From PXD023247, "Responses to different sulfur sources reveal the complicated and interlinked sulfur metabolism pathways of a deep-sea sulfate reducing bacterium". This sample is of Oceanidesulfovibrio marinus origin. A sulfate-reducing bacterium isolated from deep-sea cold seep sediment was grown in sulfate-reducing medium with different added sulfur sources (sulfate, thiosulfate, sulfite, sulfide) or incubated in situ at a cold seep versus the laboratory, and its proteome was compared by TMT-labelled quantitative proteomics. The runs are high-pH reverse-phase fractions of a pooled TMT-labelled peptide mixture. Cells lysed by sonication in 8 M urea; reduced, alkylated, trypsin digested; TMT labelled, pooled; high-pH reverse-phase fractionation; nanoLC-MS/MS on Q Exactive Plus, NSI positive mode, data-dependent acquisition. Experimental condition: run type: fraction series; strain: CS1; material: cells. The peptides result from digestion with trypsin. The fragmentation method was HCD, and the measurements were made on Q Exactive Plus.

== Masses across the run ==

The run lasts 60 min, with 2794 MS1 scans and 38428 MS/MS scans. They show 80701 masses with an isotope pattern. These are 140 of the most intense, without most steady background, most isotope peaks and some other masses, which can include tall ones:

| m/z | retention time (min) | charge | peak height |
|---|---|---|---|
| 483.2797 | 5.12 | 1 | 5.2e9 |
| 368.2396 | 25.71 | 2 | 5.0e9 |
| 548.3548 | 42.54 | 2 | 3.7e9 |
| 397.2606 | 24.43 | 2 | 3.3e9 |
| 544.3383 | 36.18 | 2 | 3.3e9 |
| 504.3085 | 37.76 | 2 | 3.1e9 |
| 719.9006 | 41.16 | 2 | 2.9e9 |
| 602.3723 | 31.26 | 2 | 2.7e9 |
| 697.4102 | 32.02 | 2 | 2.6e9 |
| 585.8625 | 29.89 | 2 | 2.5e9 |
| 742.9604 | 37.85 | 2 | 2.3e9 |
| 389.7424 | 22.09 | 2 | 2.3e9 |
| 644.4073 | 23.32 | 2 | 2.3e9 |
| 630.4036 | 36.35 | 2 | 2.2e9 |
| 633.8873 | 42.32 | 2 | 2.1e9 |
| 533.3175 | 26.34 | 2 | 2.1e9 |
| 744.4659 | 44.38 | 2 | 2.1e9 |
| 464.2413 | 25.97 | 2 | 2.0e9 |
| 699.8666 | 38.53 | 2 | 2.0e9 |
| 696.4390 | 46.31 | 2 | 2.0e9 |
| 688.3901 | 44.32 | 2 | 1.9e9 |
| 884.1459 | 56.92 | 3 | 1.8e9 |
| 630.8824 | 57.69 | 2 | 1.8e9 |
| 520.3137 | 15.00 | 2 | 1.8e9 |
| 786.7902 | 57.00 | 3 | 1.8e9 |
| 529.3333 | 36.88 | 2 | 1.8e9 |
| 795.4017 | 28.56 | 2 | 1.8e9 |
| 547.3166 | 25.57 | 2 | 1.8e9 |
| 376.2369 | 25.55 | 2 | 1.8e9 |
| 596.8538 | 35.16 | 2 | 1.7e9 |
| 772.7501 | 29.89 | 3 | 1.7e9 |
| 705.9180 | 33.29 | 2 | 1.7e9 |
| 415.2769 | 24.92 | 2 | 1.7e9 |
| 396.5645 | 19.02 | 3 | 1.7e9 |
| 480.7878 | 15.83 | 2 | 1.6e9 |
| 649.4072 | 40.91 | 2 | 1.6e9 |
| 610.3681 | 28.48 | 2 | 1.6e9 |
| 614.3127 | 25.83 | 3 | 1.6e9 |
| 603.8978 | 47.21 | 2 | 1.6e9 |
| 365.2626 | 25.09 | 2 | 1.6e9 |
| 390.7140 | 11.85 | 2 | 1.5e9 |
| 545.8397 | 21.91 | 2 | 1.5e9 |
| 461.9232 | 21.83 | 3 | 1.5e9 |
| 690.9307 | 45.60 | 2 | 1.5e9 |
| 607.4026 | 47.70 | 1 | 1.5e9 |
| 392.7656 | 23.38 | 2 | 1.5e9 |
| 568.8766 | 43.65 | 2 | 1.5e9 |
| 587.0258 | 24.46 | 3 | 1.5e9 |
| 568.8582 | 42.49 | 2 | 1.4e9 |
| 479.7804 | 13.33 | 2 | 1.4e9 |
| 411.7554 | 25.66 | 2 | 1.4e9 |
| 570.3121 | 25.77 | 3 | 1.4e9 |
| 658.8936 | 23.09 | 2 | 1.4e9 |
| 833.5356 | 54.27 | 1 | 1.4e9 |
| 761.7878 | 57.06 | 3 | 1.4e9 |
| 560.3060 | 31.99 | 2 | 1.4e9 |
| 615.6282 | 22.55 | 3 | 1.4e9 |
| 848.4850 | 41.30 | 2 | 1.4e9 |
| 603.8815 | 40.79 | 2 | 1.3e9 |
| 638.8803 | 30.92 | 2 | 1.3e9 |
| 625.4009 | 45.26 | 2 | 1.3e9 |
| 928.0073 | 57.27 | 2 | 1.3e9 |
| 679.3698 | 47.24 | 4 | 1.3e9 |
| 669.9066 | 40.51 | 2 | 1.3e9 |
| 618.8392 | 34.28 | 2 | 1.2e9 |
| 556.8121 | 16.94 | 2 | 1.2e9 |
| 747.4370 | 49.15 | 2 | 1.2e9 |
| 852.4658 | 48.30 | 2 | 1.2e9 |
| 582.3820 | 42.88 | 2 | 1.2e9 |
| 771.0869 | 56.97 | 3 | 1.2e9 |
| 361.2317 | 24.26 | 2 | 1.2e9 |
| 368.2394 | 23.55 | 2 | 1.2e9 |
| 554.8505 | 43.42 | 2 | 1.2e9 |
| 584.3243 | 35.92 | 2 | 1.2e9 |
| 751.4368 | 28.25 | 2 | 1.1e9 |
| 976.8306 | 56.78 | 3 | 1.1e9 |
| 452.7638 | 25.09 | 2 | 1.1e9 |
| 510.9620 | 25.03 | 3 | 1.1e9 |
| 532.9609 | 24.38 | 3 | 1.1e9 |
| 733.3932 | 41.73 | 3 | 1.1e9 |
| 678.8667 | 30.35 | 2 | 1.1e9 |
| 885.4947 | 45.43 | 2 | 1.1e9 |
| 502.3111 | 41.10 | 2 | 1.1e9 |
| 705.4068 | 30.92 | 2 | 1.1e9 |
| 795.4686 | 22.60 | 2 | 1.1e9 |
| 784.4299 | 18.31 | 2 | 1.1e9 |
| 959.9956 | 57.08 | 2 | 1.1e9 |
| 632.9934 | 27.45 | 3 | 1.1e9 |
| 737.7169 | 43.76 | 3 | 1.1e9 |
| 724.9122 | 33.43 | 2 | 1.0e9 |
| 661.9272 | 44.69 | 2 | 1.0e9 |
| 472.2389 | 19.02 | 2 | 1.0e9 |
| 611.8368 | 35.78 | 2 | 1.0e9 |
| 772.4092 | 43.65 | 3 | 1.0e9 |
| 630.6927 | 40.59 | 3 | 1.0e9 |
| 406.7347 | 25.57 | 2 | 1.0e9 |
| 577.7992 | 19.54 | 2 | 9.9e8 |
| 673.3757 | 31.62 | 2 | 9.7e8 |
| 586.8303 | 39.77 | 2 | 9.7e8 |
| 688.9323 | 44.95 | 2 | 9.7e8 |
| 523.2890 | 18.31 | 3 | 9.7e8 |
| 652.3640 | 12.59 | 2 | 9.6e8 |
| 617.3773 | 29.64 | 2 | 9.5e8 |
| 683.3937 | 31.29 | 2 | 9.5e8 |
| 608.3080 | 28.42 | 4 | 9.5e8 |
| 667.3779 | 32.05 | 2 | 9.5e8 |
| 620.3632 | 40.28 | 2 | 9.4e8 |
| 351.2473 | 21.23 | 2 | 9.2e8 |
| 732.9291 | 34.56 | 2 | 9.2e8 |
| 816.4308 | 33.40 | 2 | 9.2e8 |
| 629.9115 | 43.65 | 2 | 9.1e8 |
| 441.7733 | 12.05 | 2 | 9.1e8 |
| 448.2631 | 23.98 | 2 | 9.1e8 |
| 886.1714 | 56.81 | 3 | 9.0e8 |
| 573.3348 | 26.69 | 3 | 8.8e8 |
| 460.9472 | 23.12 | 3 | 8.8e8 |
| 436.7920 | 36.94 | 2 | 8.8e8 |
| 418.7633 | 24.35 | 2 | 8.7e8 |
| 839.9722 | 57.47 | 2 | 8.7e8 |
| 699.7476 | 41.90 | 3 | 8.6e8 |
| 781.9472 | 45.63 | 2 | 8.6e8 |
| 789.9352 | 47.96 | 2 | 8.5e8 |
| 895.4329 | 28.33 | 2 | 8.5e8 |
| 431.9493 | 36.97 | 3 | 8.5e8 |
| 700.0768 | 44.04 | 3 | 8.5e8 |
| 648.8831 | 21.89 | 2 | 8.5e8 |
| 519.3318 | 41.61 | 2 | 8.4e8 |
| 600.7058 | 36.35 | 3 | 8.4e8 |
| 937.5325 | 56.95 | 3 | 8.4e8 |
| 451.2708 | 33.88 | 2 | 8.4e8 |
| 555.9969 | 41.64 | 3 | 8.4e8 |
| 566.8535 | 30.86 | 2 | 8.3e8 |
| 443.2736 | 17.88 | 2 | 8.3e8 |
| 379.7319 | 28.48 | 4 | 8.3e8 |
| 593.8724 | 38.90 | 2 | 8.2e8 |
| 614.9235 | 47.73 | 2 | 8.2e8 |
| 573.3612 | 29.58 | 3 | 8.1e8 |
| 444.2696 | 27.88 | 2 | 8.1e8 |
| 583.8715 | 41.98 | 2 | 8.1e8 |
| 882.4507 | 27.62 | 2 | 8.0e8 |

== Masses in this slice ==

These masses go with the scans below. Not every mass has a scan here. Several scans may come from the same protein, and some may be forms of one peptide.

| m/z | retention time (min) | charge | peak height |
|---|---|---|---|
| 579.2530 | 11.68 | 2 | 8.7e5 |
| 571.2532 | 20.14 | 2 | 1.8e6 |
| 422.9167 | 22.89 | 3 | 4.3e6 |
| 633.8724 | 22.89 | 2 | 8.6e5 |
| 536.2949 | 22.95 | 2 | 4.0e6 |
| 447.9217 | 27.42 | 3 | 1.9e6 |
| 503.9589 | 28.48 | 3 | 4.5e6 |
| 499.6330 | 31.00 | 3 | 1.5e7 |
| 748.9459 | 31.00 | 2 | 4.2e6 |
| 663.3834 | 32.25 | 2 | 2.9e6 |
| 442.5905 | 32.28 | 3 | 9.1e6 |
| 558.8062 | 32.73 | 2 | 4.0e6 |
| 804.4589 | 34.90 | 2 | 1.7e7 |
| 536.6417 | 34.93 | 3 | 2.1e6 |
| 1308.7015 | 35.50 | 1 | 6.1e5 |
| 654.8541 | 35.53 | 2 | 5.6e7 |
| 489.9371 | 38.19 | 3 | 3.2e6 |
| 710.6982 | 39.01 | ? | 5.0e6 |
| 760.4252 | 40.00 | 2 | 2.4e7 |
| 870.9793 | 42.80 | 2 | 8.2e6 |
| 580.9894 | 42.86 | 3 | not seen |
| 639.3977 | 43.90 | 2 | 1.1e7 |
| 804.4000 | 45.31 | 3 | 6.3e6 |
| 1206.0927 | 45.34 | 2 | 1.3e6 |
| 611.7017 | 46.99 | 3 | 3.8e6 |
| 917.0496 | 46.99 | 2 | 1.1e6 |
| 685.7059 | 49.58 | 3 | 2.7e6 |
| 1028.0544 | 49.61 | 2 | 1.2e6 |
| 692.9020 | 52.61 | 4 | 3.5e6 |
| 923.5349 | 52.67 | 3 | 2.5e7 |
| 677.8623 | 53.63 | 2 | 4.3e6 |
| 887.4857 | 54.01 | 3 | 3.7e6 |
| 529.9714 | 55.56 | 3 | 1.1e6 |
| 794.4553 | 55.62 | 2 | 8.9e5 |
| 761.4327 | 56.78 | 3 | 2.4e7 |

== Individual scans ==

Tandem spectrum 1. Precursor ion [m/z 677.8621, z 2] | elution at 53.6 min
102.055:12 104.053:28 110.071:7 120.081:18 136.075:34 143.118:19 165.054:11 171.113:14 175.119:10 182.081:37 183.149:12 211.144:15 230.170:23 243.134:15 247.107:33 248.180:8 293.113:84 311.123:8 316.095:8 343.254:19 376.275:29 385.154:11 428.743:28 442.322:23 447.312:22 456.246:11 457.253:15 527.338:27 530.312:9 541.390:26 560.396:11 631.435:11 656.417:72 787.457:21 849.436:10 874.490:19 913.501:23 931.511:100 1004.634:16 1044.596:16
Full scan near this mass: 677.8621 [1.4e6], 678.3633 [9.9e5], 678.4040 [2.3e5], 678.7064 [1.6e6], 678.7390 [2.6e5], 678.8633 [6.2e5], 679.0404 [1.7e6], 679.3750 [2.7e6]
What each peak is: 102.055 imm(E); 104.053 imm(M); 136.075 imm(Y); 143.118 int(GL-CO); 171.113 int(GL); 182.081 y1; 230.170 cleaved tag; 243.134 int(LE); 293.113 y2-H2O; 311.123 y2; 343.254 b1; 442.322 b2; 541.390 b3; 656.417 b4; 787.457 b5; 874.490 b6; 913.501 b7-H2O; 931.511 b7; 1044.596 b8
What it could be:
  [TMT6plex]-IVVDMSGLEY - 99%
Protein: Anti-sigma factor antagonist (DQK91_04905, A0A6P1ZNU3)

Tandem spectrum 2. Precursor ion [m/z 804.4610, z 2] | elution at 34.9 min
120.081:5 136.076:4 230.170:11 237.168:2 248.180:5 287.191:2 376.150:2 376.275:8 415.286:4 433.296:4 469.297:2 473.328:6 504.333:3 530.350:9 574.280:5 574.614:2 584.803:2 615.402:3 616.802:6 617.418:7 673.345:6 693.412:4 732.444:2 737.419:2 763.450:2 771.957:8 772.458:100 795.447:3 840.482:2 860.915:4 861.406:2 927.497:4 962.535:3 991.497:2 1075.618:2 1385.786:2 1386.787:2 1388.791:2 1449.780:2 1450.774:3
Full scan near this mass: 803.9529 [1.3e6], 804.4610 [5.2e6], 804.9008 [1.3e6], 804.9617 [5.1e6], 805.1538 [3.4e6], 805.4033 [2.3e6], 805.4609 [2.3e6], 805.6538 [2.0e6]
What each peak is: 230.170 cleaved tag; 287.191 b1; 376.275 y1; 415.286 y2-H2O; 433.296 y2; 469.297 b3-CH4SO; 504.333 y3; 617.418 y4; 732.444 y5; 772.458 parent-CH4SO++; 795.447 parent-H2O++; 927.497 b7-CH4SO; 962.535 y7; 991.497 b7; 1075.618 y8
What it could be:
  [TMT6plex]-GM[Oxidation]VLTEDLAGK[TMT6plex] - 90%
Protein: glycine dehydrogenase (aminomethyl-transferring) (E8L03_06065, A0ABX6NFY4)

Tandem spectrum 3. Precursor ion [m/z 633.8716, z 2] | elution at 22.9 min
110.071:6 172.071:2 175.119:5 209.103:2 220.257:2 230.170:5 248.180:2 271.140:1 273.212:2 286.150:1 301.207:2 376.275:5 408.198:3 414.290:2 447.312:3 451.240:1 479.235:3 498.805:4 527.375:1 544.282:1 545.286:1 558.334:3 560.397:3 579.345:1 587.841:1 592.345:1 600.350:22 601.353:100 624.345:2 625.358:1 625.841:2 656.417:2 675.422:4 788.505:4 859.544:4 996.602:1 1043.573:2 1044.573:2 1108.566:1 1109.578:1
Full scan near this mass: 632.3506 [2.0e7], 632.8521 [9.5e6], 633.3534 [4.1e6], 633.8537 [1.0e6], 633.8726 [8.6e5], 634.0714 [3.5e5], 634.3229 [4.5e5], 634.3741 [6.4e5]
What each peak is: 110.071 imm(H); 172.071 b2; 230.170 cleaved tag; 271.140 b3; 376.275 y1; 408.198 b4; 447.312 y2; 451.240 a5; 479.235 b5; 498.805 y7++; 560.397 y3; 625.358 parent-NH3++; 675.422 y4; 788.505 y5; 859.544 y6; 996.602 y7
What it could be:
  NGVHALDIAK[TMT6plex] - 99%
Protein: glycine dehydrogenase (aminomethyl-transferring) (E8L03_06065, A0ABX6NFY4)

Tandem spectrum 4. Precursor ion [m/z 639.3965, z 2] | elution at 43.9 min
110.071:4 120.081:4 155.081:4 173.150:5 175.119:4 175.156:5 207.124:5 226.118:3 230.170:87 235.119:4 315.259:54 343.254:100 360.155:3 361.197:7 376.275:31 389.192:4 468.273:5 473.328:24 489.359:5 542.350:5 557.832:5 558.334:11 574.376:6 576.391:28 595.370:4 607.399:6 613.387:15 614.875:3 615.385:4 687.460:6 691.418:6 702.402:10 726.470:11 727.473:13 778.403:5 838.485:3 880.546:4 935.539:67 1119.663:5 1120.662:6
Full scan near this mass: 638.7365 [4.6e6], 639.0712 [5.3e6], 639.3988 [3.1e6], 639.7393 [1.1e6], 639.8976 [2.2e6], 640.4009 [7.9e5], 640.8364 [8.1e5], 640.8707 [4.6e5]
What each peak is: 120.081 imm(F); 230.170 cleaved tag; 315.259 a1; 343.254 b1; 360.155 int(PFD); 376.275 y1; 468.273 y6++; 489.359 y2; 576.391 y3; 691.418 y4; 702.402 b4; 838.485 y5; 935.539 y6
What it could be:
  [TMT6plex]-LPFDSLK[TMT6plex] - 70%
  [TMT6plex]-IPFDSIK[TMT6plex] - 30%
Protein: PRC-barrel domain containing protein (E8L03_03620, A0ABX6NBU9)
Probably mixed in: [TMT6plex]-LGAAAIPGPHLLTPK[TMT6plex]/3 at m/z 638.74, with 473.328 y2; 542.350 b4; 574.376 y3; 613.387 b5; 687.460 y4; 726.470 b6; 880.546 b8

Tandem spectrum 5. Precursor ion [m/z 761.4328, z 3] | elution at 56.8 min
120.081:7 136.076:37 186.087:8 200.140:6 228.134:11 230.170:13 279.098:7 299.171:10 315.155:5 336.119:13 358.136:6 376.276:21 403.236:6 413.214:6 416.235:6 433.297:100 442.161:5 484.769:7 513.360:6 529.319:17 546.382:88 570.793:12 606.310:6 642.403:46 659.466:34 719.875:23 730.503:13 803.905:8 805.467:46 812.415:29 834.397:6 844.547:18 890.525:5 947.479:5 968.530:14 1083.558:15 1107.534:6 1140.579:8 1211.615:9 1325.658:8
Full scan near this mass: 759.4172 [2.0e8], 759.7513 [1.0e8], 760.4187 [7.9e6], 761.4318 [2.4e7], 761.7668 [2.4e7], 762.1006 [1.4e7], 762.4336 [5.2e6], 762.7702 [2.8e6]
What each peak is: 136.076 imm(Y); 186.087 int(AN); 200.140 int(NL-CO); 228.134 int(NL); 230.170 cleaved tag; 279.098 int(YD); 299.171 int(ANL); 336.119 int(YDG); 358.136 int(DGAN); 376.276 y1; 413.214 int(ANLN); 416.235 b2; 433.297 y2; 442.161 int(YYD); 529.319 b3; 546.382 y3; 642.403 b4; 659.466 y4; 730.503 y5; 805.467 b5; 844.547 y6; 968.530 b6; 1083.558 b7; 1140.579 b8; 1211.615 b9; 1325.658 b10
What it could be:
  [TMT6plex]-DALLYYDGANLNAILGK[TMT6plex] - 99%
Protein: glycine dehydrogenase (aminomethyl-transferring) (E8L03_06065, A0ABX6NFY4)

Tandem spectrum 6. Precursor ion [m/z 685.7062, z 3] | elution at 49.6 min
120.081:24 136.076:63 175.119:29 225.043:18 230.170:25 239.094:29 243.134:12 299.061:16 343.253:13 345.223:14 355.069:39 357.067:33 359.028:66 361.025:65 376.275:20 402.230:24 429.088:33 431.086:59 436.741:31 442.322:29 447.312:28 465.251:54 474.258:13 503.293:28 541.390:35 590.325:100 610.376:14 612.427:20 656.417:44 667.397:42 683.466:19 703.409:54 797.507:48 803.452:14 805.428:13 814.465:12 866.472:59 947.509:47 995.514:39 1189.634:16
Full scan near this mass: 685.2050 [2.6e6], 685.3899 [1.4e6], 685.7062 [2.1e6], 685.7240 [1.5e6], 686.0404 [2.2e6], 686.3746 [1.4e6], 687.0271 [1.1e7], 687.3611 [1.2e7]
Against scan 1, the neutral mass is about 700.39 Da heavier. Recurring here: that scan's b1, b2, b3 and b4.
What each peak is: 136.076 imm(Y); 175.119 y1; 230.170 cleaved tag; 243.134 int(LE); 343.253 b1; 345.223 y3; 442.322 b2; 503.293 y5; 541.390 b3; 590.325 y6; 656.417 b4; 703.409 y7; 803.452 b5; 866.472 y8; 947.509 b7; 995.514 y9; 1189.634 b9
What it could be:
  [TMT6plex]-IVVDM[Oxidation]SGLEYISSAGLR - 99%
Protein: Anti-sigma factor antagonist (DQK91_04905, A0A6P1ZNU3)

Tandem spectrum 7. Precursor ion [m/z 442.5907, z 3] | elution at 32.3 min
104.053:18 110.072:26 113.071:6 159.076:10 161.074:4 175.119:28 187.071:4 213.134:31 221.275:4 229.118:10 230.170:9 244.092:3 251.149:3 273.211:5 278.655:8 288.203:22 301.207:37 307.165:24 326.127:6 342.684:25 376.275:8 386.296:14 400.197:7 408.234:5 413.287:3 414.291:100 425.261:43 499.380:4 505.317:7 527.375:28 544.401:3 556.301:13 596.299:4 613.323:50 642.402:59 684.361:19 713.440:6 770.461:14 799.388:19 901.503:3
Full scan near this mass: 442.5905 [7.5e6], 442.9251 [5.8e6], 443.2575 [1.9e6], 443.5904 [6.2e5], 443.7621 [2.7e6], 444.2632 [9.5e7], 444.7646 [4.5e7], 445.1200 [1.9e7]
What each peak is: 104.053 imm(M); 110.072 imm(H); 159.076 int(N[Deamidated]A-CO); 175.119 y1; 187.071 int(N[Deamidated]A); 213.134 y3++; 229.118 int(LN[Deamidated]); 230.170 cleaved tag; 244.092 int(N[Deamidated]AG); 251.149 int(HL); 273.211 a1; 278.655 y4++; 288.203 y2; 301.207 b1; 307.165 y5++; 326.127 int(GMH); 342.684 y6++; 386.296 a2; 400.197 y7++; 408.234 y3-NH3; 414.291 b2; 425.261 y3; 499.380 a3; 527.375 b3; 556.301 y4; 596.299 y5-NH3; 613.323 y5; 642.402 b4; 684.361 y6; 713.440 b5; 770.461 b6; 799.388 y7; 901.503 b7
What it could be:
  [TMT6plex]-ALLN[Deamidated]AGMHLR - 99%
Protein: Anti-sigma factor antagonist (DQK91_04905, A0A6P1ZNU3)

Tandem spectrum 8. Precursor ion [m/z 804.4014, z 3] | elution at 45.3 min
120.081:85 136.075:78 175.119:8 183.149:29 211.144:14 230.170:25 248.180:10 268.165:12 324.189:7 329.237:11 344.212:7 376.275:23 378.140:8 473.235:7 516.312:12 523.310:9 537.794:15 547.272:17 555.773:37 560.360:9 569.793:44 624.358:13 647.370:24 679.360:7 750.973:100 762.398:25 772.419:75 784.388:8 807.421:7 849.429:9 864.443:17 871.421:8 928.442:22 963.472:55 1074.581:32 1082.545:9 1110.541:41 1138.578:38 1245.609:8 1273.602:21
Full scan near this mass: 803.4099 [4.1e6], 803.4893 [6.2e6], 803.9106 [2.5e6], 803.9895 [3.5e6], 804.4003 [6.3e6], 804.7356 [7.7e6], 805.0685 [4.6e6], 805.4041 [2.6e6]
What each peak is: 120.081 imm(F); 136.075 imm(Y); 183.149 int(PL-CO); 211.144 int(PL); 230.170 cleaved tag; 268.165 int(PLG); 344.212 b1; 376.275 y1; 523.310 y2; 537.794 y8-CH4SO++; 560.360 y3-CH4SO; 569.793 y8++; 624.358 y3; 647.370 b4; 762.398 b5; 784.388 y4; 807.421 y5-CH4SO; 849.429 b6; 864.443 y6-CH4SO; 871.421 y5; 928.442 y6; 963.472 b7; 1074.581 y8-CH4SO; 1082.545 a8; 1110.541 b8; 1138.578 y8; 1245.609 a9; 1273.602 b9
What it could be:
  [TMT6plex]-NFGVDSNFYPLGSC[Carbamidomethyl]TM[Oxidation]K[TMT6plex] - 99%
Protein: glycine dehydrogenase (aminomethyl-transferring) (E8L03_06065, A0ABX6NFY4)

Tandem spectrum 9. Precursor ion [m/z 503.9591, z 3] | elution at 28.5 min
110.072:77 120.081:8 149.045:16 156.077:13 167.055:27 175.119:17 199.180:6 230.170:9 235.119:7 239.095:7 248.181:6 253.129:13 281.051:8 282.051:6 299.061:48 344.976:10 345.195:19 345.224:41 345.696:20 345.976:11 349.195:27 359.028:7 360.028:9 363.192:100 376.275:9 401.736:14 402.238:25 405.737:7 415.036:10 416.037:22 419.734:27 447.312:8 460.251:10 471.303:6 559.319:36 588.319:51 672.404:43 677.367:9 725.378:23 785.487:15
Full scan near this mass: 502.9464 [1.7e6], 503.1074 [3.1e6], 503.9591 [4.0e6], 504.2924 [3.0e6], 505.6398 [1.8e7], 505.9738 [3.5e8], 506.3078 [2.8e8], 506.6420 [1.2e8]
What each peak is: 110.072 imm(H); 175.119 y1; 230.170 cleaved tag; 345.224 y3; 363.192 b4++; 419.734 b5++; 460.251 y4; 559.319 y5; 588.319 b3; 672.404 y6; 725.378 b4; 785.487 y7
What it could be:
  [TMT6plex]-QTEHLIVDGLR - 99%
Protein: N-acetyltransferase (E8L03_02190, A0ABX6NCL2)

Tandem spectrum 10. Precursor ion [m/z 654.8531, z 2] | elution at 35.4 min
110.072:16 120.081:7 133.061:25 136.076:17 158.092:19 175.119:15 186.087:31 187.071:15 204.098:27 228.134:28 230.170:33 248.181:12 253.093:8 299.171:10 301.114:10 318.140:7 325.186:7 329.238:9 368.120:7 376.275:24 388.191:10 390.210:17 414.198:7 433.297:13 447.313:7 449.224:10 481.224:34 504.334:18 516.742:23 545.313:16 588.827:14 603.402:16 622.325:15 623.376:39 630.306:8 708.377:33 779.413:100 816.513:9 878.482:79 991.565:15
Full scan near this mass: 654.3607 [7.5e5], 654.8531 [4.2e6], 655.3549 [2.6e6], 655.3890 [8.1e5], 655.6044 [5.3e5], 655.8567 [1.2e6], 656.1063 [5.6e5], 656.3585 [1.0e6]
What each peak is: 133.061 y1; 136.076 imm(Y); 186.087 y2-H2O; 187.071 y2-NH3; 204.098 y2; 228.134 int(LN); 230.170 cleaved tag; 299.171 int(LNA); 301.114 y3-NH3; 318.140 y3; 329.238 b1; 414.198 y4-NH3; 545.313 b3; 708.377 b4; 779.413 b5; 878.482 b6; 991.565 b7
What it could be:
  [TMT6plex]-VSEYAVLNAN - 99%
Protein: glycine dehydrogenase (aminomethyl-transferring) (E8L03_06065, A0ABX6NFY4)

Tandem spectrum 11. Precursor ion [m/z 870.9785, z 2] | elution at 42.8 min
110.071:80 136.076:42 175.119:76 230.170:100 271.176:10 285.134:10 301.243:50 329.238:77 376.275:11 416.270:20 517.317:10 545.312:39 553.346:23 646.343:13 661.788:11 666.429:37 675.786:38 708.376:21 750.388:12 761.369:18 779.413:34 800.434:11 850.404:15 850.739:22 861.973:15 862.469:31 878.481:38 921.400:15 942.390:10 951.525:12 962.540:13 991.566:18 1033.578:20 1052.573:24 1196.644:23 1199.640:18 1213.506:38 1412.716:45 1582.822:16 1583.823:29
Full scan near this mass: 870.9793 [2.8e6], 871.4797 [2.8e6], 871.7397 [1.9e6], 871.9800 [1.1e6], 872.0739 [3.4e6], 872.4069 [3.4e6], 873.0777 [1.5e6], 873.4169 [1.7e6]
Against scan 10, the neutral mass is about 432.25 Da heavier. Recurring here: scan 10's b1, b3, b4, b5, b6 and b7. Shifted by that mass: scan 10's y3 to 750.388 (y6 here).
What each peak is: 136.076 imm(Y); 175.119 y1; 230.170 cleaved tag; 271.176 y2-NH3; 301.243 a1; 329.238 b1; 416.270 b2; 517.317 a3; 545.312 b3; 708.376 b4; 750.388 y6; 779.413 b5; 861.973 parent-H2O++; 862.469 parent-NH3++; 878.481 b6; 962.540 y8; 991.566 b7; 1033.578 y9; 1196.644 y10; 1412.716 y12
What it could be:
  [TMT6plex]-VSEYAVLNANYLR - 99%
Protein: glycine dehydrogenase (aminomethyl-transferring) (E8L03_06065, A0ABX6NFY4)
Probably mixed in: [TMT6plex]-AVMDDC[Carbamidomethyl]YEHFTSM[Oxidation]DLPAPLR/3 at m/z 871.74, with 553.346 y5; 646.343 b4; 666.429 y6; 761.369 b5; 921.400 b6; 1213.506 b8

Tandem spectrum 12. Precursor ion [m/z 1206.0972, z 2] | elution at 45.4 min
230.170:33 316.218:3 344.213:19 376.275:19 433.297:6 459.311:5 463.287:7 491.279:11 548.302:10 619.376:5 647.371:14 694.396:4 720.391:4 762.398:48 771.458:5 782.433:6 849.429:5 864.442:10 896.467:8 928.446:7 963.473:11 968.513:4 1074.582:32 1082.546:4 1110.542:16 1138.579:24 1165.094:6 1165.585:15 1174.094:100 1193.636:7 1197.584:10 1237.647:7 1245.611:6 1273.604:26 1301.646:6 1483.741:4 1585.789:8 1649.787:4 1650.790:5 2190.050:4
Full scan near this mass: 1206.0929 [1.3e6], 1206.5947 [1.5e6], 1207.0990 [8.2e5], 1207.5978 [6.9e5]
The same neutral mass as scan 8, in a different charge state and at about the same time. Shared peaks include that scan's b5, b6, b7, b8, b9, y1, y6 and y8.
What each peak is: 230.170 cleaved tag; 316.218 a1; 344.213 b1; 376.275 y1; 459.311 y2-CH4SO; 463.287 a2; 491.279 b2; 548.302 b3; 619.376 a4; 647.371 b4; 720.391 y4-CH4SO; 762.398 b5; 849.429 b6; 864.442 y6-CH4SO; 928.446 y6; 963.473 b7; 1074.582 y8-CH4SO; 1082.546 a8; 1110.542 b8; 1138.579 y8; 1174.094 parent-CH4SO++; 1197.584 parent-NH3++; 1237.647 y9-CH4SO; 1245.611 a9; 1273.604 b9; 1301.646 y9; 1483.741 b11; 1585.789 y12-CH4SO; 1649.787 y12; 1650.790 y12 13C
What it could be:
  [TMT6plex]-NFGVDSNFYPLGSC[Carbamidomethyl]TM[Oxidation]K[TMT6plex] - 99%
Protein: glycine dehydrogenase (aminomethyl-transferring) (E8L03_06065, A0ABX6NFY4)

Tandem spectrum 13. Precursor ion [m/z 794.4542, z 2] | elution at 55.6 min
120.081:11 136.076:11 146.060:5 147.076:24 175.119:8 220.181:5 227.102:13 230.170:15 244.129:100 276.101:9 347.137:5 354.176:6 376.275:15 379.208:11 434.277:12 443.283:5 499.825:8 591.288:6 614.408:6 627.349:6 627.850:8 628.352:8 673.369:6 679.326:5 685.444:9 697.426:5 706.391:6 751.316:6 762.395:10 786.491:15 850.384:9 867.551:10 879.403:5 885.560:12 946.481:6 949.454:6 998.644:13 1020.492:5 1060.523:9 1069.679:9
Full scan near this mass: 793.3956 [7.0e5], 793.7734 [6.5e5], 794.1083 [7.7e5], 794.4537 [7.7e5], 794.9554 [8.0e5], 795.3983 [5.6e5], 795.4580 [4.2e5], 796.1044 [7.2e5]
What each peak is: 147.076 y1; 227.102 y2-NH3; 230.170 cleaved tag; 244.129 y2; 276.101 int(M[Oxidation]Q); 347.137 int(AM[Oxidation]Q); 354.176 y3-H2O; 614.408 b4; 685.444 b5; 786.491 b6; 867.551 b7-H2O; 885.560 b7; 998.644 b8; 1069.679 b9
What it could be:
  [TMT6plex]-LASLATVLAM[Oxidation]QPQ - 99%
Protein: ABC transporter ATP-binding protein (DQK91_17485, A0A6P1ZC65)

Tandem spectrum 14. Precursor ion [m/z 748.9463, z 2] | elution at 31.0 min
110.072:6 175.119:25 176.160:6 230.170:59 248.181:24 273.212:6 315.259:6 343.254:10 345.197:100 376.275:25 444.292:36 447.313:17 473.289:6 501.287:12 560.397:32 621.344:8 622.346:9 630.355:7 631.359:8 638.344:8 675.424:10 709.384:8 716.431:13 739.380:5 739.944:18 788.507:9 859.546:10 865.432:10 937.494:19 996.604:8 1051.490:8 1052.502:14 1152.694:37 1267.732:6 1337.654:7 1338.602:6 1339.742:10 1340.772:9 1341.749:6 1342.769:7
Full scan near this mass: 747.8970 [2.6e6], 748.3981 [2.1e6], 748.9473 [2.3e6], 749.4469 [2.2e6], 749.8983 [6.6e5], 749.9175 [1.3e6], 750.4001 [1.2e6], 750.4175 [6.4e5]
Against scan 3, this peptide measures about 230.15 Da heavier. Recurring here: that scan's y1, y2, y3, y4, y5, y6 and y7. Moved by the same mass: scan 3's b3 to 501.287, b4 to 638.344, b5 to 709.384.
What each peak is: 110.072 imm(H); 230.170 cleaved tag; 345.197 b1; 376.275 y1; 447.313 y2; 473.289 a3; 501.287 b3; 560.397 y3; 638.344 b4; 675.424 y4; 709.384 b5; 739.944 parent-H2O++; 788.507 y5; 859.546 y6; 937.494 b7; 996.604 y7; 1152.694 y9
What it could be:
  [TMT6plex]-N[Deamidated]GVHALDIAK[TMT6plex] - 99%
Protein: glycine dehydrogenase (aminomethyl-transferring) (E8L03_06065, A0ABX6NFY4)

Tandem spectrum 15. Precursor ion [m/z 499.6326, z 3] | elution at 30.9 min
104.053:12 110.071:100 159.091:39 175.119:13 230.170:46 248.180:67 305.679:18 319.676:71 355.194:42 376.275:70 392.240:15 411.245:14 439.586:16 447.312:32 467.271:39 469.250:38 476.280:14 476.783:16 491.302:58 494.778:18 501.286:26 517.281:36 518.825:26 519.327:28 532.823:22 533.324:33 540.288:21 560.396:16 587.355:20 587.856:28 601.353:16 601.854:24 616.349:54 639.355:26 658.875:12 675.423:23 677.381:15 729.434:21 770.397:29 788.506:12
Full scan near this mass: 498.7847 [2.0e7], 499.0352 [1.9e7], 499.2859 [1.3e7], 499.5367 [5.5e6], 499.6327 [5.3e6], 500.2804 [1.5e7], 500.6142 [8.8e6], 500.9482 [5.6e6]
Same neutral mass as scan 14, in a different charge state and at about the same time. Recurring here: scan 14's b3, y1, y2, y3, y4 and y5.
What each peak is: 110.071 imm(H); 230.170 cleaved tag; 319.676 b4++; 355.194 b5++; 376.275 y1; 447.312 y2; 469.250 b7++; 501.286 b3; 517.281 b8-NH3++; 560.396 y3; 675.423 y4; 788.506 y5
What it could be:
  [TMT6plex]-N[Deamidated]GVHALDIAK[TMT6plex] - 95%
Protein: glycine dehydrogenase (aminomethyl-transferring) (E8L03_06065, A0ABX6NFY4)

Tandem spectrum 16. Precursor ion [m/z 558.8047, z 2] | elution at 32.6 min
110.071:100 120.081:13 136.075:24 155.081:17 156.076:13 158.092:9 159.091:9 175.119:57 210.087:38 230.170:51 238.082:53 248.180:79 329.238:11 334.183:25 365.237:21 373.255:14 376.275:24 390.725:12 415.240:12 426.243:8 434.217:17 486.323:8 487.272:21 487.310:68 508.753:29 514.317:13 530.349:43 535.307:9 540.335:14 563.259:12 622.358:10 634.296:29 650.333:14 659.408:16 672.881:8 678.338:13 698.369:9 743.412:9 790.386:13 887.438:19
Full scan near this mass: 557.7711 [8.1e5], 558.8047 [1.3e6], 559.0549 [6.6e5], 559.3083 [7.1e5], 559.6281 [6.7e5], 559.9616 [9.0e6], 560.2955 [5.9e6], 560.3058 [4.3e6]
What each peak is: 136.075 imm(Y); 158.092 y1-NH3; 175.119 y1; 230.170 cleaved tag; 535.307 b3; 698.369 b4
What it could be:
  [TMT6plex]-AYAYMLR - 35%
Protein: glycine dehydrogenase (aminomethyl-transferring) (E8L03_06065, A0ABX6NFY4), if the peptide is right

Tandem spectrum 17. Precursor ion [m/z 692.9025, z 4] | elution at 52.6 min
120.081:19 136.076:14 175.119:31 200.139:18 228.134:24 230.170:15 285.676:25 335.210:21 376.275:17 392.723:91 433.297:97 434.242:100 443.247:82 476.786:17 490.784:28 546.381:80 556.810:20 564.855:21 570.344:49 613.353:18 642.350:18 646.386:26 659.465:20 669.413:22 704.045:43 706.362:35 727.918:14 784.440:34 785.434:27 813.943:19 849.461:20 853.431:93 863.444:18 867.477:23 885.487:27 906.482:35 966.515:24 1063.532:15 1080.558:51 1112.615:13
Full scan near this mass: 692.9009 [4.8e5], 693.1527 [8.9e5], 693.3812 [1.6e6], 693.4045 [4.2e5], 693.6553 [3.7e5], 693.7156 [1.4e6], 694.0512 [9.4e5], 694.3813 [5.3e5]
Compared with scan 5, this peptide measures about 486.30 Da heavier. Shared peaks include that scan's y1, y2, y3 and y4.
What each peak is: 136.076 imm(Y); 230.170 cleaved tag; 376.275 y1; 433.297 y2; 546.381 y3; 564.855 b6++; 646.386 b7++; 659.465 y4; 727.918 b8++; 785.434 b9++; 813.943 b10++; 849.461 b11++; 906.482 b12++
What it could be:
  [TMT6plex]-EK[TMT6plex]DALLYYDGANLNAILGK[TMT6plex] - 99%
Protein: glycine dehydrogenase (aminomethyl-transferring) (E8L03_06065, A0ABX6NFY4)

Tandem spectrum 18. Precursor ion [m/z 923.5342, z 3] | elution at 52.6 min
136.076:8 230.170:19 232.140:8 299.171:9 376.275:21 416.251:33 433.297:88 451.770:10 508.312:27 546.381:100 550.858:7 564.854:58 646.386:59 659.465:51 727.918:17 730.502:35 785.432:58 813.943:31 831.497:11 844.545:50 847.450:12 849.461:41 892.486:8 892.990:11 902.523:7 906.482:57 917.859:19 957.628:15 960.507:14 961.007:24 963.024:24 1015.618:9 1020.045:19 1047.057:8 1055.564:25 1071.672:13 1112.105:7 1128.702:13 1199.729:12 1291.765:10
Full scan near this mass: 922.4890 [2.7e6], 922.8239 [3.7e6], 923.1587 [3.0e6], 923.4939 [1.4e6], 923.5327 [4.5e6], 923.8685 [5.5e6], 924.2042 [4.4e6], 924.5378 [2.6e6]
The same neutral mass as scan 17, at another charge and at about the same time. Recurring here: that scan's b9++, b10++, b11++, b12++, y1, y2, y3 and y4.
What each peak is: 136.076 imm(Y); 230.170 cleaved tag; 299.171 int(ANL); 376.275 y1; 416.251 b3++; 433.297 y2; 451.770 b4++; 508.312 b5++; 546.381 y3; 564.854 b6++; 646.386 b7++; 659.465 y4; 727.918 b8++; 730.502 y5; 785.432 b9++; 813.943 b10++; 831.497 b3; 844.545 y6; 849.461 b11++; 906.482 b12++; 917.859 parent-NH3+++; 957.628 y7; 963.024 b13++; 1015.618 b5; 1020.045 b14++; 1047.057 b15-NH3++; 1055.564 b15++; 1071.672 y8; 1112.105 b16++; 1128.702 b6; 1199.729 y10; 1291.765 b7
What it could be:
  [TMT6plex]-EK[TMT6plex]DALLYYDGANLNAILGK[TMT6plex] - 95%
Protein: glycine dehydrogenase (aminomethyl-transferring) (E8L03_06065, A0ABX6NFY4)

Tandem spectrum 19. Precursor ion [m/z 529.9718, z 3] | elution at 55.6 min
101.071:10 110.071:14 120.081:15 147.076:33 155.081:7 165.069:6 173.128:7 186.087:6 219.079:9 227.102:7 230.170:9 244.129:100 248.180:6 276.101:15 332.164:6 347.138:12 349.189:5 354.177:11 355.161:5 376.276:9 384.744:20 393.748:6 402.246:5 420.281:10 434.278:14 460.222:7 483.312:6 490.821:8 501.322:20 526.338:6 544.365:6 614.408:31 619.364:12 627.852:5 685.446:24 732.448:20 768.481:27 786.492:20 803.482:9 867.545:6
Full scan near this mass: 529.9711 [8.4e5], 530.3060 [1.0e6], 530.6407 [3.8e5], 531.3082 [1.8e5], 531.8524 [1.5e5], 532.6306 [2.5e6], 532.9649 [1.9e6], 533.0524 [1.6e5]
The same neutral mass as scan 13, in a different charge state and at about the same time. The peaks in common include scan 13's b4, b5, b6, y1 and y2.
What each peak is: 101.071 imm(Q); 147.076 y1; 219.079 int(AM[Oxidation]); 227.102 y2-NH3; 230.170 cleaved tag; 244.129 y2; 276.101 int(M[Oxidation]Q); 332.164 int(LAM[Oxidation]); 347.138 int(AM[Oxidation]Q); 354.177 y3-H2O; 355.161 y3-NH3; 460.222 int(LAM[Oxidation]Q); 483.312 b3-H2O; 501.322 b3; 614.408 b4; 685.446 b5; 768.481 b6-H2O; 786.492 b6; 867.545 b7-H2O
What it could be:
  [TMT6plex]-LASLATVLAM[Oxidation]QPQ - 99%
Protein: ABC transporter ATP-binding protein (DQK91_17485, A0A6P1ZC65)

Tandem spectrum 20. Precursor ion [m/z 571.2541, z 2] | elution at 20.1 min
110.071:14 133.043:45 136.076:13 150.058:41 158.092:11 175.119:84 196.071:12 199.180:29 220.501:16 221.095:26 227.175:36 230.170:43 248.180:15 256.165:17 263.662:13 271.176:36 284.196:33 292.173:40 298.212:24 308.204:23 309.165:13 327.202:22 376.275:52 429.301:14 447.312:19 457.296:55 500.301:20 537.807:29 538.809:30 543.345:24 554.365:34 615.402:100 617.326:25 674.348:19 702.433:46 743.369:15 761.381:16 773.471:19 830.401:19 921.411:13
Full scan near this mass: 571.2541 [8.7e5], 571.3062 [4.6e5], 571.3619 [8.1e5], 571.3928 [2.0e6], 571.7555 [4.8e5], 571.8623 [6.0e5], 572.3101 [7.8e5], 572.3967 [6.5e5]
What each peak is: 133.043 imm(C(cam)); 150.058 y1; 221.095 y2; 230.170 cleaved tag; 429.301 a3; 457.296 b3; 617.326 b4; 674.348 b5; 743.369 b6-H2O; 761.381 b6; 921.411 b7
What it could be:
  [TMT6plex]-AGVC[Carbamidomethyl]GSC[Carbamidomethyl]AM - 99%
Protein: Fumarate reductase iron-sulfur subunit (DQK91_19495, A0A6P1ZFC1)

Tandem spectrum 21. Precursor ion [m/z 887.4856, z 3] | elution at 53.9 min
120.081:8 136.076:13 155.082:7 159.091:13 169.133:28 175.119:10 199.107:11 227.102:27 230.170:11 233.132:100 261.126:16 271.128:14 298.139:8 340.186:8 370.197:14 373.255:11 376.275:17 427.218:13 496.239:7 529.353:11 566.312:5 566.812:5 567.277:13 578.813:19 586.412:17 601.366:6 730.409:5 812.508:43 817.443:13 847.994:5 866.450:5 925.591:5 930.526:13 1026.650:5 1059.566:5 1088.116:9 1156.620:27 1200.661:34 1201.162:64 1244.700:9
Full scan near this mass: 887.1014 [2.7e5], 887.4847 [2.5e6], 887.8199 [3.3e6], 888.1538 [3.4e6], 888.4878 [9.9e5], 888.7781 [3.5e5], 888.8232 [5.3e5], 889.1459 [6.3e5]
What each peak is: 175.119 y1; 233.132 a2; 261.126 b2; 298.139 int(PEA); 340.186 int(LPE); 373.255 y3; 427.218 int(PELS); 578.813 y10++; 601.366 y5; 730.409 y6; 817.443 y7; 930.526 y8; 1059.566 y9; 1156.620 y10; 1200.661 y22++; 1201.162 y22++ 13C
What it could be:
  M[Oxidation]LPEALLRPEAPGLPELSELDVVR - 90%
Protein: glycine dehydrogenase (aminomethyl-transferring) (E8L03_06065, A0ABX6NFY4)

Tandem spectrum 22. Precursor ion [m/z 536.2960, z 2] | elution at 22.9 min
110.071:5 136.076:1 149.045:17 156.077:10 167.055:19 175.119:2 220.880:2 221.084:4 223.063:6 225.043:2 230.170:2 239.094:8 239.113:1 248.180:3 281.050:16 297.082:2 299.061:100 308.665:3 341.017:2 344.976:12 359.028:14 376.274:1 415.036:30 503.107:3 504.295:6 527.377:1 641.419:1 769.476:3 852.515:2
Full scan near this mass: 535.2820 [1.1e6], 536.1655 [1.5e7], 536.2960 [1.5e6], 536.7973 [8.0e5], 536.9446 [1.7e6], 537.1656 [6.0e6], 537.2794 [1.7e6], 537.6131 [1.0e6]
What each peak is: 110.071 imm(H); 156.077 y1; 230.170 cleaved tag; 239.113 y2-CH4SO; 504.295 parent-CH4SO++; 527.377 b3; 641.419 b4; 769.476 b6; 852.515 b7-CH4SO
What it could be:
  [TMT6plex]-ALLNAGM[Oxidation]H - 75%
Protein: Anti-sigma factor antagonist (DQK91_04905, A0A6P1ZNU3), if the peptide is right

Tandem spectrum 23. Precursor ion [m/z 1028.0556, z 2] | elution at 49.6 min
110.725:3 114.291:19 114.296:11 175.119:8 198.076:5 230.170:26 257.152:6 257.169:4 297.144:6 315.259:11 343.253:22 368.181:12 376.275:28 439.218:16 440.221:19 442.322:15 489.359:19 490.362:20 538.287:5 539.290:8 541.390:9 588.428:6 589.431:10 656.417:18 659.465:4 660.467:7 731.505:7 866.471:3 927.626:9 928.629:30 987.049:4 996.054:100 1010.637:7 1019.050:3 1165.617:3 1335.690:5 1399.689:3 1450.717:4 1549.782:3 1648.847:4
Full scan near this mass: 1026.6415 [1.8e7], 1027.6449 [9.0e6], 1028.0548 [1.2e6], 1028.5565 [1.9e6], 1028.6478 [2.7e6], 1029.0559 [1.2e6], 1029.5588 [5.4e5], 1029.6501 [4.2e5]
Same neutral mass as scan 6, at another charge and at about the same time. The peaks in common include scan 6's b1, b2, b3, b4, y1 and y8.
What each peak is: 175.119 y1; 230.170 cleaved tag; 315.259 a1; 343.253 b1; 442.322 b2; 541.390 b3; 656.417 b4; 866.471 y8; 996.054 parent-CH4SO++; 1019.050 parent-H2O++; 1165.617 y11; 1335.690 y13-CH4SO; 1399.689 y13; 1450.717 y14-CH4SO; 1549.782 y15-CH4SO; 1648.847 y16-CH4SO
What it could be:
  [TMT6plex]-IVVDM[Oxidation]SGLEYISSAGLR - 90%
Protein: Anti-sigma factor antagonist (DQK91_04905, A0A6P1ZNU3)

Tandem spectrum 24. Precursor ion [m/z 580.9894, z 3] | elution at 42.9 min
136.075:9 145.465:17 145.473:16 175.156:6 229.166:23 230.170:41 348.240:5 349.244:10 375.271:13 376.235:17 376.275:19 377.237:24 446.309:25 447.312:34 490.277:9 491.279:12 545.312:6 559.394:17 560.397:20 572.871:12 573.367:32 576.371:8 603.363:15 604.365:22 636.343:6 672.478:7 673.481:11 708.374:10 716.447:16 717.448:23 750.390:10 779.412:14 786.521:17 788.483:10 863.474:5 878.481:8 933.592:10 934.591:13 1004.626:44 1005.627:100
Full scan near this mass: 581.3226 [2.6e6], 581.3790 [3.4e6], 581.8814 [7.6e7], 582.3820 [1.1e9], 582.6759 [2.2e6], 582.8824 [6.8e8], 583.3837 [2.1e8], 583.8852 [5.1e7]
The same neutral mass as scan 11, at another charge and at about the same time. The peaks in common include that scan's b3, b4, b5, b6 and y6.
What each peak is: 136.075 imm(Y); 230.170 cleaved tag; 545.312 b3; 636.343 y5; 708.374 b4; 750.390 y6; 779.412 b5; 863.474 y7; 878.481 b6
What it could be:
  [TMT6plex]-VSEYAVLNANYLR - 90%
Protein: glycine dehydrogenase (aminomethyl-transferring) (E8L03_06065, A0ABX6NFY4)

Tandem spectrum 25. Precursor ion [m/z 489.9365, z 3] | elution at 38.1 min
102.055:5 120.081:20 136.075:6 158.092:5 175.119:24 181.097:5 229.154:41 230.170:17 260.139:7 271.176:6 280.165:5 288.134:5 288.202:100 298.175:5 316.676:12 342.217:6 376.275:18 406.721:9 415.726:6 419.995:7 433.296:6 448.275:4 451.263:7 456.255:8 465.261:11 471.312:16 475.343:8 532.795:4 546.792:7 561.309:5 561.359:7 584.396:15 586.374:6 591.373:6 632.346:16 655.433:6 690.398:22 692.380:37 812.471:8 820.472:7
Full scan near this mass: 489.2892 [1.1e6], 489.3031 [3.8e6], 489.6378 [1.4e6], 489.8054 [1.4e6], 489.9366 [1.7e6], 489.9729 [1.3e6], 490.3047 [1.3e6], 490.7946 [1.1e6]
What each peak is: 120.081 imm(F); 136.075 imm(Y); 229.154 y2; 230.170 cleaved tag; 280.165 int(PTV-H2O); 298.175 int(PTV); 316.676 b4++; 406.721 b6-H2O++; 415.726 b6++; 456.255 b7-H2O++; 465.261 b7++; 546.792 b8++; 561.309 b3; 632.346 b4
What it could be:
  [TMT6plex]-GHHAPTVYFPL - 99%
Protein: glycine dehydrogenase (aminomethyl-transferring) (E8L03_06065, A0ABX6NFY4)

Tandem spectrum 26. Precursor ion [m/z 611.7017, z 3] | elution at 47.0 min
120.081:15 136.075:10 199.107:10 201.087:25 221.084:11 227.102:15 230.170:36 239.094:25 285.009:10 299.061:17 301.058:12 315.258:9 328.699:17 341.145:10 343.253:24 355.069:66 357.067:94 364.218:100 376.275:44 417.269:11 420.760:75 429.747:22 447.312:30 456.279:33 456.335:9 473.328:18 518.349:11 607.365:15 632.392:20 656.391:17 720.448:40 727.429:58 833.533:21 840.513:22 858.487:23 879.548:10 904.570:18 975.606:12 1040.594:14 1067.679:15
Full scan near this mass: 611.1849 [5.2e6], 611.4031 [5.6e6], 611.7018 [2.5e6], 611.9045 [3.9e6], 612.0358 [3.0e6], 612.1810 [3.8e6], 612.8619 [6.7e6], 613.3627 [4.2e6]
What each peak is: 136.075 imm(Y); 230.170 cleaved tag; 341.145 int(PEN); 376.275 y1; 429.747 y6++; 447.312 y2; 518.349 y3; 607.365 b3; 632.392 y4; 720.448 b4; 833.533 b5; 858.487 y6; 904.570 b6; 975.606 b7
What it could be:
  [TMT6plex]-TYLLLAAPENAAK[TMT6plex] - 99%
Protein: RNA pseudouridine synthase (E8L03_13890, A0ABX6NJY9)

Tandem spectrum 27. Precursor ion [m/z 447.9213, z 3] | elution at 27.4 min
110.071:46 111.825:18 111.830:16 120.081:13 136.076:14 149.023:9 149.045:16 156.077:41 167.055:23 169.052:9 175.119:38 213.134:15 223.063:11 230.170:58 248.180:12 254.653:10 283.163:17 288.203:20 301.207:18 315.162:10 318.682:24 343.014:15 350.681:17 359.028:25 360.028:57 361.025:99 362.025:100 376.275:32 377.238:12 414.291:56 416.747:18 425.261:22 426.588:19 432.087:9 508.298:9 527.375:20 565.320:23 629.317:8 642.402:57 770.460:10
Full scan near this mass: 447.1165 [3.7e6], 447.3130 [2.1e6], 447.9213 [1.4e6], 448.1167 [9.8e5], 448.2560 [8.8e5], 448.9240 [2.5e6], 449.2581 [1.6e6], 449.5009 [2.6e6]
Compared with scan 7, the neutral mass is about 15.99 Da heavier. Shared peaks include that scan's b2, b3, b4, b6, y1, y2, y3 and y3++. Shifted by that mass, divided by the ion's charge: that scan's y5 to 629.317, y5++ to 315.162, y6++ to 350.681.
What each peak is: 110.071 imm(H); 175.119 y1; 213.134 y3++; 230.170 cleaved tag; 283.163 y5-CH4SO++; 288.203 y2; 301.207 b1; 315.162 y5++; 318.682 y6-CH4SO++; 350.681 y6++; 414.291 b2; 425.261 y3; 426.588 parent-CH4SO+++; 508.298 y4-CH4SO; 527.375 b3; 565.320 y5-CH4SO; 629.317 y5; 642.402 b4; 770.460 b6
What it could be:
  [TMT6plex]-ALLN[Deamidated]AGM[Oxidation]HLR - 99%
Protein: Anti-sigma factor antagonist (DQK91_04905, A0A6P1ZNU3)

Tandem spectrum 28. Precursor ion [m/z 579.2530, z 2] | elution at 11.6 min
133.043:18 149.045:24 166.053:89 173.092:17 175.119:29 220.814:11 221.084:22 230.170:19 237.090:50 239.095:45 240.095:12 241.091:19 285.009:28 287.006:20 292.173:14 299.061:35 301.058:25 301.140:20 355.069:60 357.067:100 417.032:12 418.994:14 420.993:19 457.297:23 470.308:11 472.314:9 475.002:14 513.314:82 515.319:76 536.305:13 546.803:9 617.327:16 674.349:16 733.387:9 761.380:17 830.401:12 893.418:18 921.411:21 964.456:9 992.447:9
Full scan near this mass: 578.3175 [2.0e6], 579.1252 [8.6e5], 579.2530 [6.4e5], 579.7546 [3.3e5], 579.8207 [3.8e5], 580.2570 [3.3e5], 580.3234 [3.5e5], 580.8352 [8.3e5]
Compared with scan 20, this peptide measures about 16.00 Da heavier. Recurring here: scan 20's b3, b4, b5, b6 and b7. Shifted by that mass: scan 20's y1 to 166.053, y2 to 237.090.
What each peak is: 133.043 imm(C(cam)); 166.053 y1; 173.092 y2-CH4SO; 230.170 cleaved tag; 237.090 y2; 457.297 b3; 617.327 b4; 674.349 b5; 733.387 a6; 761.380 b6; 893.418 a7; 921.411 b7; 964.456 a8; 992.447 b8
What it could be:
  [TMT6plex]-AGVC[Carbamidomethyl]GSC[Carbamidomethyl]AM[Oxidation] - 99%
Protein: Fumarate reductase iron-sulfur subunit (DQK91_19495, A0A6P1ZFC1)

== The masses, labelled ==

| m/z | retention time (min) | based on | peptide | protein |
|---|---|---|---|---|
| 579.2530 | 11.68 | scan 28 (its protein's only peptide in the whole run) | [TMT6plex]-AGVC[Carbamidomethyl]GSC[Carbamidomethyl]AM[Oxidation] | Fumarate reductase iron-sulfur subunit (A0A6P1ZFC1) (rests on one peptide) |
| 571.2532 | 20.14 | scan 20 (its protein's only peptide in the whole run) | [TMT6plex]-AGVC[Carbamidomethyl]GSC[Carbamidomethyl]AM | Fumarate reductase iron-sulfur subunit (A0A6P1ZFC1) (rests on one peptide) |
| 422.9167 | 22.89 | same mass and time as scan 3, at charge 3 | NGVHALDIAK[TMT6plex] | glycine dehydrogenase (aminomethyl-transferring) (A0ABX6NFY4) |
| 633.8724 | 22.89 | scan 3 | NGVHALDIAK[TMT6plex] | glycine dehydrogenase (aminomethyl-transferring) (A0ABX6NFY4) |
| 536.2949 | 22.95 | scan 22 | [TMT6plex]-ALLNAGM[Oxidation]H (uncertain) | Anti-sigma factor antagonist (A0A6P1ZNU3), if the peptide is right |
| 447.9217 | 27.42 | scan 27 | [TMT6plex]-ALLN[Deamidated]AGM[Oxidation]HLR | Anti-sigma factor antagonist (A0A6P1ZNU3) |
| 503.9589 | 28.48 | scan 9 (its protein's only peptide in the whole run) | [TMT6plex]-QTEHLIVDGLR | N-acetyltransferase (A0ABX6NCL2) (rests on one peptide) |
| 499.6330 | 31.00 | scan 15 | [TMT6plex]-N[Deamidated]GVHALDIAK[TMT6plex] | glycine dehydrogenase (aminomethyl-transferring) (A0ABX6NFY4) |
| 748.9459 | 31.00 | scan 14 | [TMT6plex]-N[Deamidated]GVHALDIAK[TMT6plex] | glycine dehydrogenase (aminomethyl-transferring) (A0ABX6NFY4) |
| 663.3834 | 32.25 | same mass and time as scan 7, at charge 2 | [TMT6plex]-ALLN[Deamidated]AGMHLR | Anti-sigma factor antagonist (A0A6P1ZNU3) |
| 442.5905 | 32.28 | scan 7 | [TMT6plex]-ALLN[Deamidated]AGMHLR | Anti-sigma factor antagonist (A0A6P1ZNU3) |
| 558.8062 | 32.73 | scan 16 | [TMT6plex]-AYAYMLR (only a guess) | glycine dehydrogenase (aminomethyl-transferring) (A0ABX6NFY4), if the peptide is right |
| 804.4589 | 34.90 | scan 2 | [TMT6plex]-GM[Oxidation]VLTEDLAGK[TMT6plex] | glycine dehydrogenase (aminomethyl-transferring) (A0ABX6NFY4) |
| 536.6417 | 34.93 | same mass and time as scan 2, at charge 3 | [TMT6plex]-GM[Oxidation]VLTEDLAGK[TMT6plex] | glycine dehydrogenase (aminomethyl-transferring) (A0ABX6NFY4) |
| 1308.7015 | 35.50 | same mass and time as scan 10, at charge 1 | [TMT6plex]-VSEYAVLNAN | glycine dehydrogenase (aminomethyl-transferring) (A0ABX6NFY4) |
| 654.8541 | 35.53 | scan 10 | [TMT6plex]-VSEYAVLNAN | glycine dehydrogenase (aminomethyl-transferring) (A0ABX6NFY4) |
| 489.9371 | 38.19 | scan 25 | [TMT6plex]-GHHAPTVYFPL | glycine dehydrogenase (aminomethyl-transferring) (A0ABX6NFY4) |
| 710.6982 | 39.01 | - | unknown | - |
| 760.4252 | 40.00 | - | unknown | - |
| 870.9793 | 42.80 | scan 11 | [TMT6plex]-VSEYAVLNANYLR | glycine dehydrogenase (aminomethyl-transferring) (A0ABX6NFY4) |
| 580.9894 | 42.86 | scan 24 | [TMT6plex]-VSEYAVLNANYLR | glycine dehydrogenase (aminomethyl-transferring) (A0ABX6NFY4) |
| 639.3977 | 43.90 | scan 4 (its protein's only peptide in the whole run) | [TMT6plex]-LPFDSLK[TMT6plex] (I or L uncertain) | PRC-barrel domain containing protein (A0ABX6NBU9) (rests on one peptide) |
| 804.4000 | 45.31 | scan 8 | [TMT6plex]-NFGVDSNFYPLGSC[Carbamidomethyl]TM[Oxidation]K[TMT6plex] | glycine dehydrogenase (aminomethyl-transferring) (A0ABX6NFY4) |
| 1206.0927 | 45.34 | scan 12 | [TMT6plex]-NFGVDSNFYPLGSC[Carbamidomethyl]TM[Oxidation]K[TMT6plex] | glycine dehydrogenase (aminomethyl-transferring) (A0ABX6NFY4) |
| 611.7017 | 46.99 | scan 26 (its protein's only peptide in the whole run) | [TMT6plex]-TYLLLAAPENAAK[TMT6plex] | RNA pseudouridine synthase (A0ABX6NJY9) (rests on one peptide) |
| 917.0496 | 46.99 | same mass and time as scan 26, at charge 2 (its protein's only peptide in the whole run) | [TMT6plex]-TYLLLAAPENAAK[TMT6plex] | RNA pseudouridine synthase (A0ABX6NJY9) (rests on one peptide) |
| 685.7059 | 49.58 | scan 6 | [TMT6plex]-IVVDM[Oxidation]SGLEYISSAGLR | Anti-sigma factor antagonist (A0A6P1ZNU3) |
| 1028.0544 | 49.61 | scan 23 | [TMT6plex]-IVVDM[Oxidation]SGLEYISSAGLR | Anti-sigma factor antagonist (A0A6P1ZNU3) |
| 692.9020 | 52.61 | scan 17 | [TMT6plex]-EK[TMT6plex]DALLYYDGANLNAILGK[TMT6plex] | glycine dehydrogenase (aminomethyl-transferring) (A0ABX6NFY4) |
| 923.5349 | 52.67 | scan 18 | [TMT6plex]-EK[TMT6plex]DALLYYDGANLNAILGK[TMT6plex] | glycine dehydrogenase (aminomethyl-transferring) (A0ABX6NFY4) |
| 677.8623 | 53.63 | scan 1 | [TMT6plex]-IVVDMSGLEY | Anti-sigma factor antagonist (A0A6P1ZNU3) |
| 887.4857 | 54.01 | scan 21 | M[Oxidation]LPEALLRPEAPGLPELSELDVVR | glycine dehydrogenase (aminomethyl-transferring) (A0ABX6NFY4) |
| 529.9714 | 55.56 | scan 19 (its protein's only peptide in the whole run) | [TMT6plex]-LASLATVLAM[Oxidation]QPQ | ABC transporter ATP-binding protein (A0A6P1ZC65) (rests on one peptide) |
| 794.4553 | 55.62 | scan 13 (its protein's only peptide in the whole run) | [TMT6plex]-LASLATVLAM[Oxidation]QPQ | ABC transporter ATP-binding protein (A0A6P1ZC65) (rests on one peptide) |
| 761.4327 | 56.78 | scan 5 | [TMT6plex]-DALLYYDGANLNAILGK[TMT6plex] | glycine dehydrogenase (aminomethyl-transferring) (A0ABX6NFY4) |

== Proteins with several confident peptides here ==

- Scans 1, 6, 7, 23 and 27: 3 peptides of Anti-sigma factor antagonist (DQK91_04905, A0A6P1ZNU3). These scans cover residues 45-71 of its 111 residues. Scan 22 may belong here too.
- Scans 2, 3, 5, 8, 10, 11, 12, 14, 15, 17, 18, 21, 24 and 25: 9 peptides of glycine dehydrogenase (aminomethyl-transferring) (E8L03_06065, A0ABX6NFY4). These scans cover residues 27-50, 59-75, 233-251, 347-359, 388-397, 403-413 and 473-483 of its 484 residues. Scan 16 may belong here too.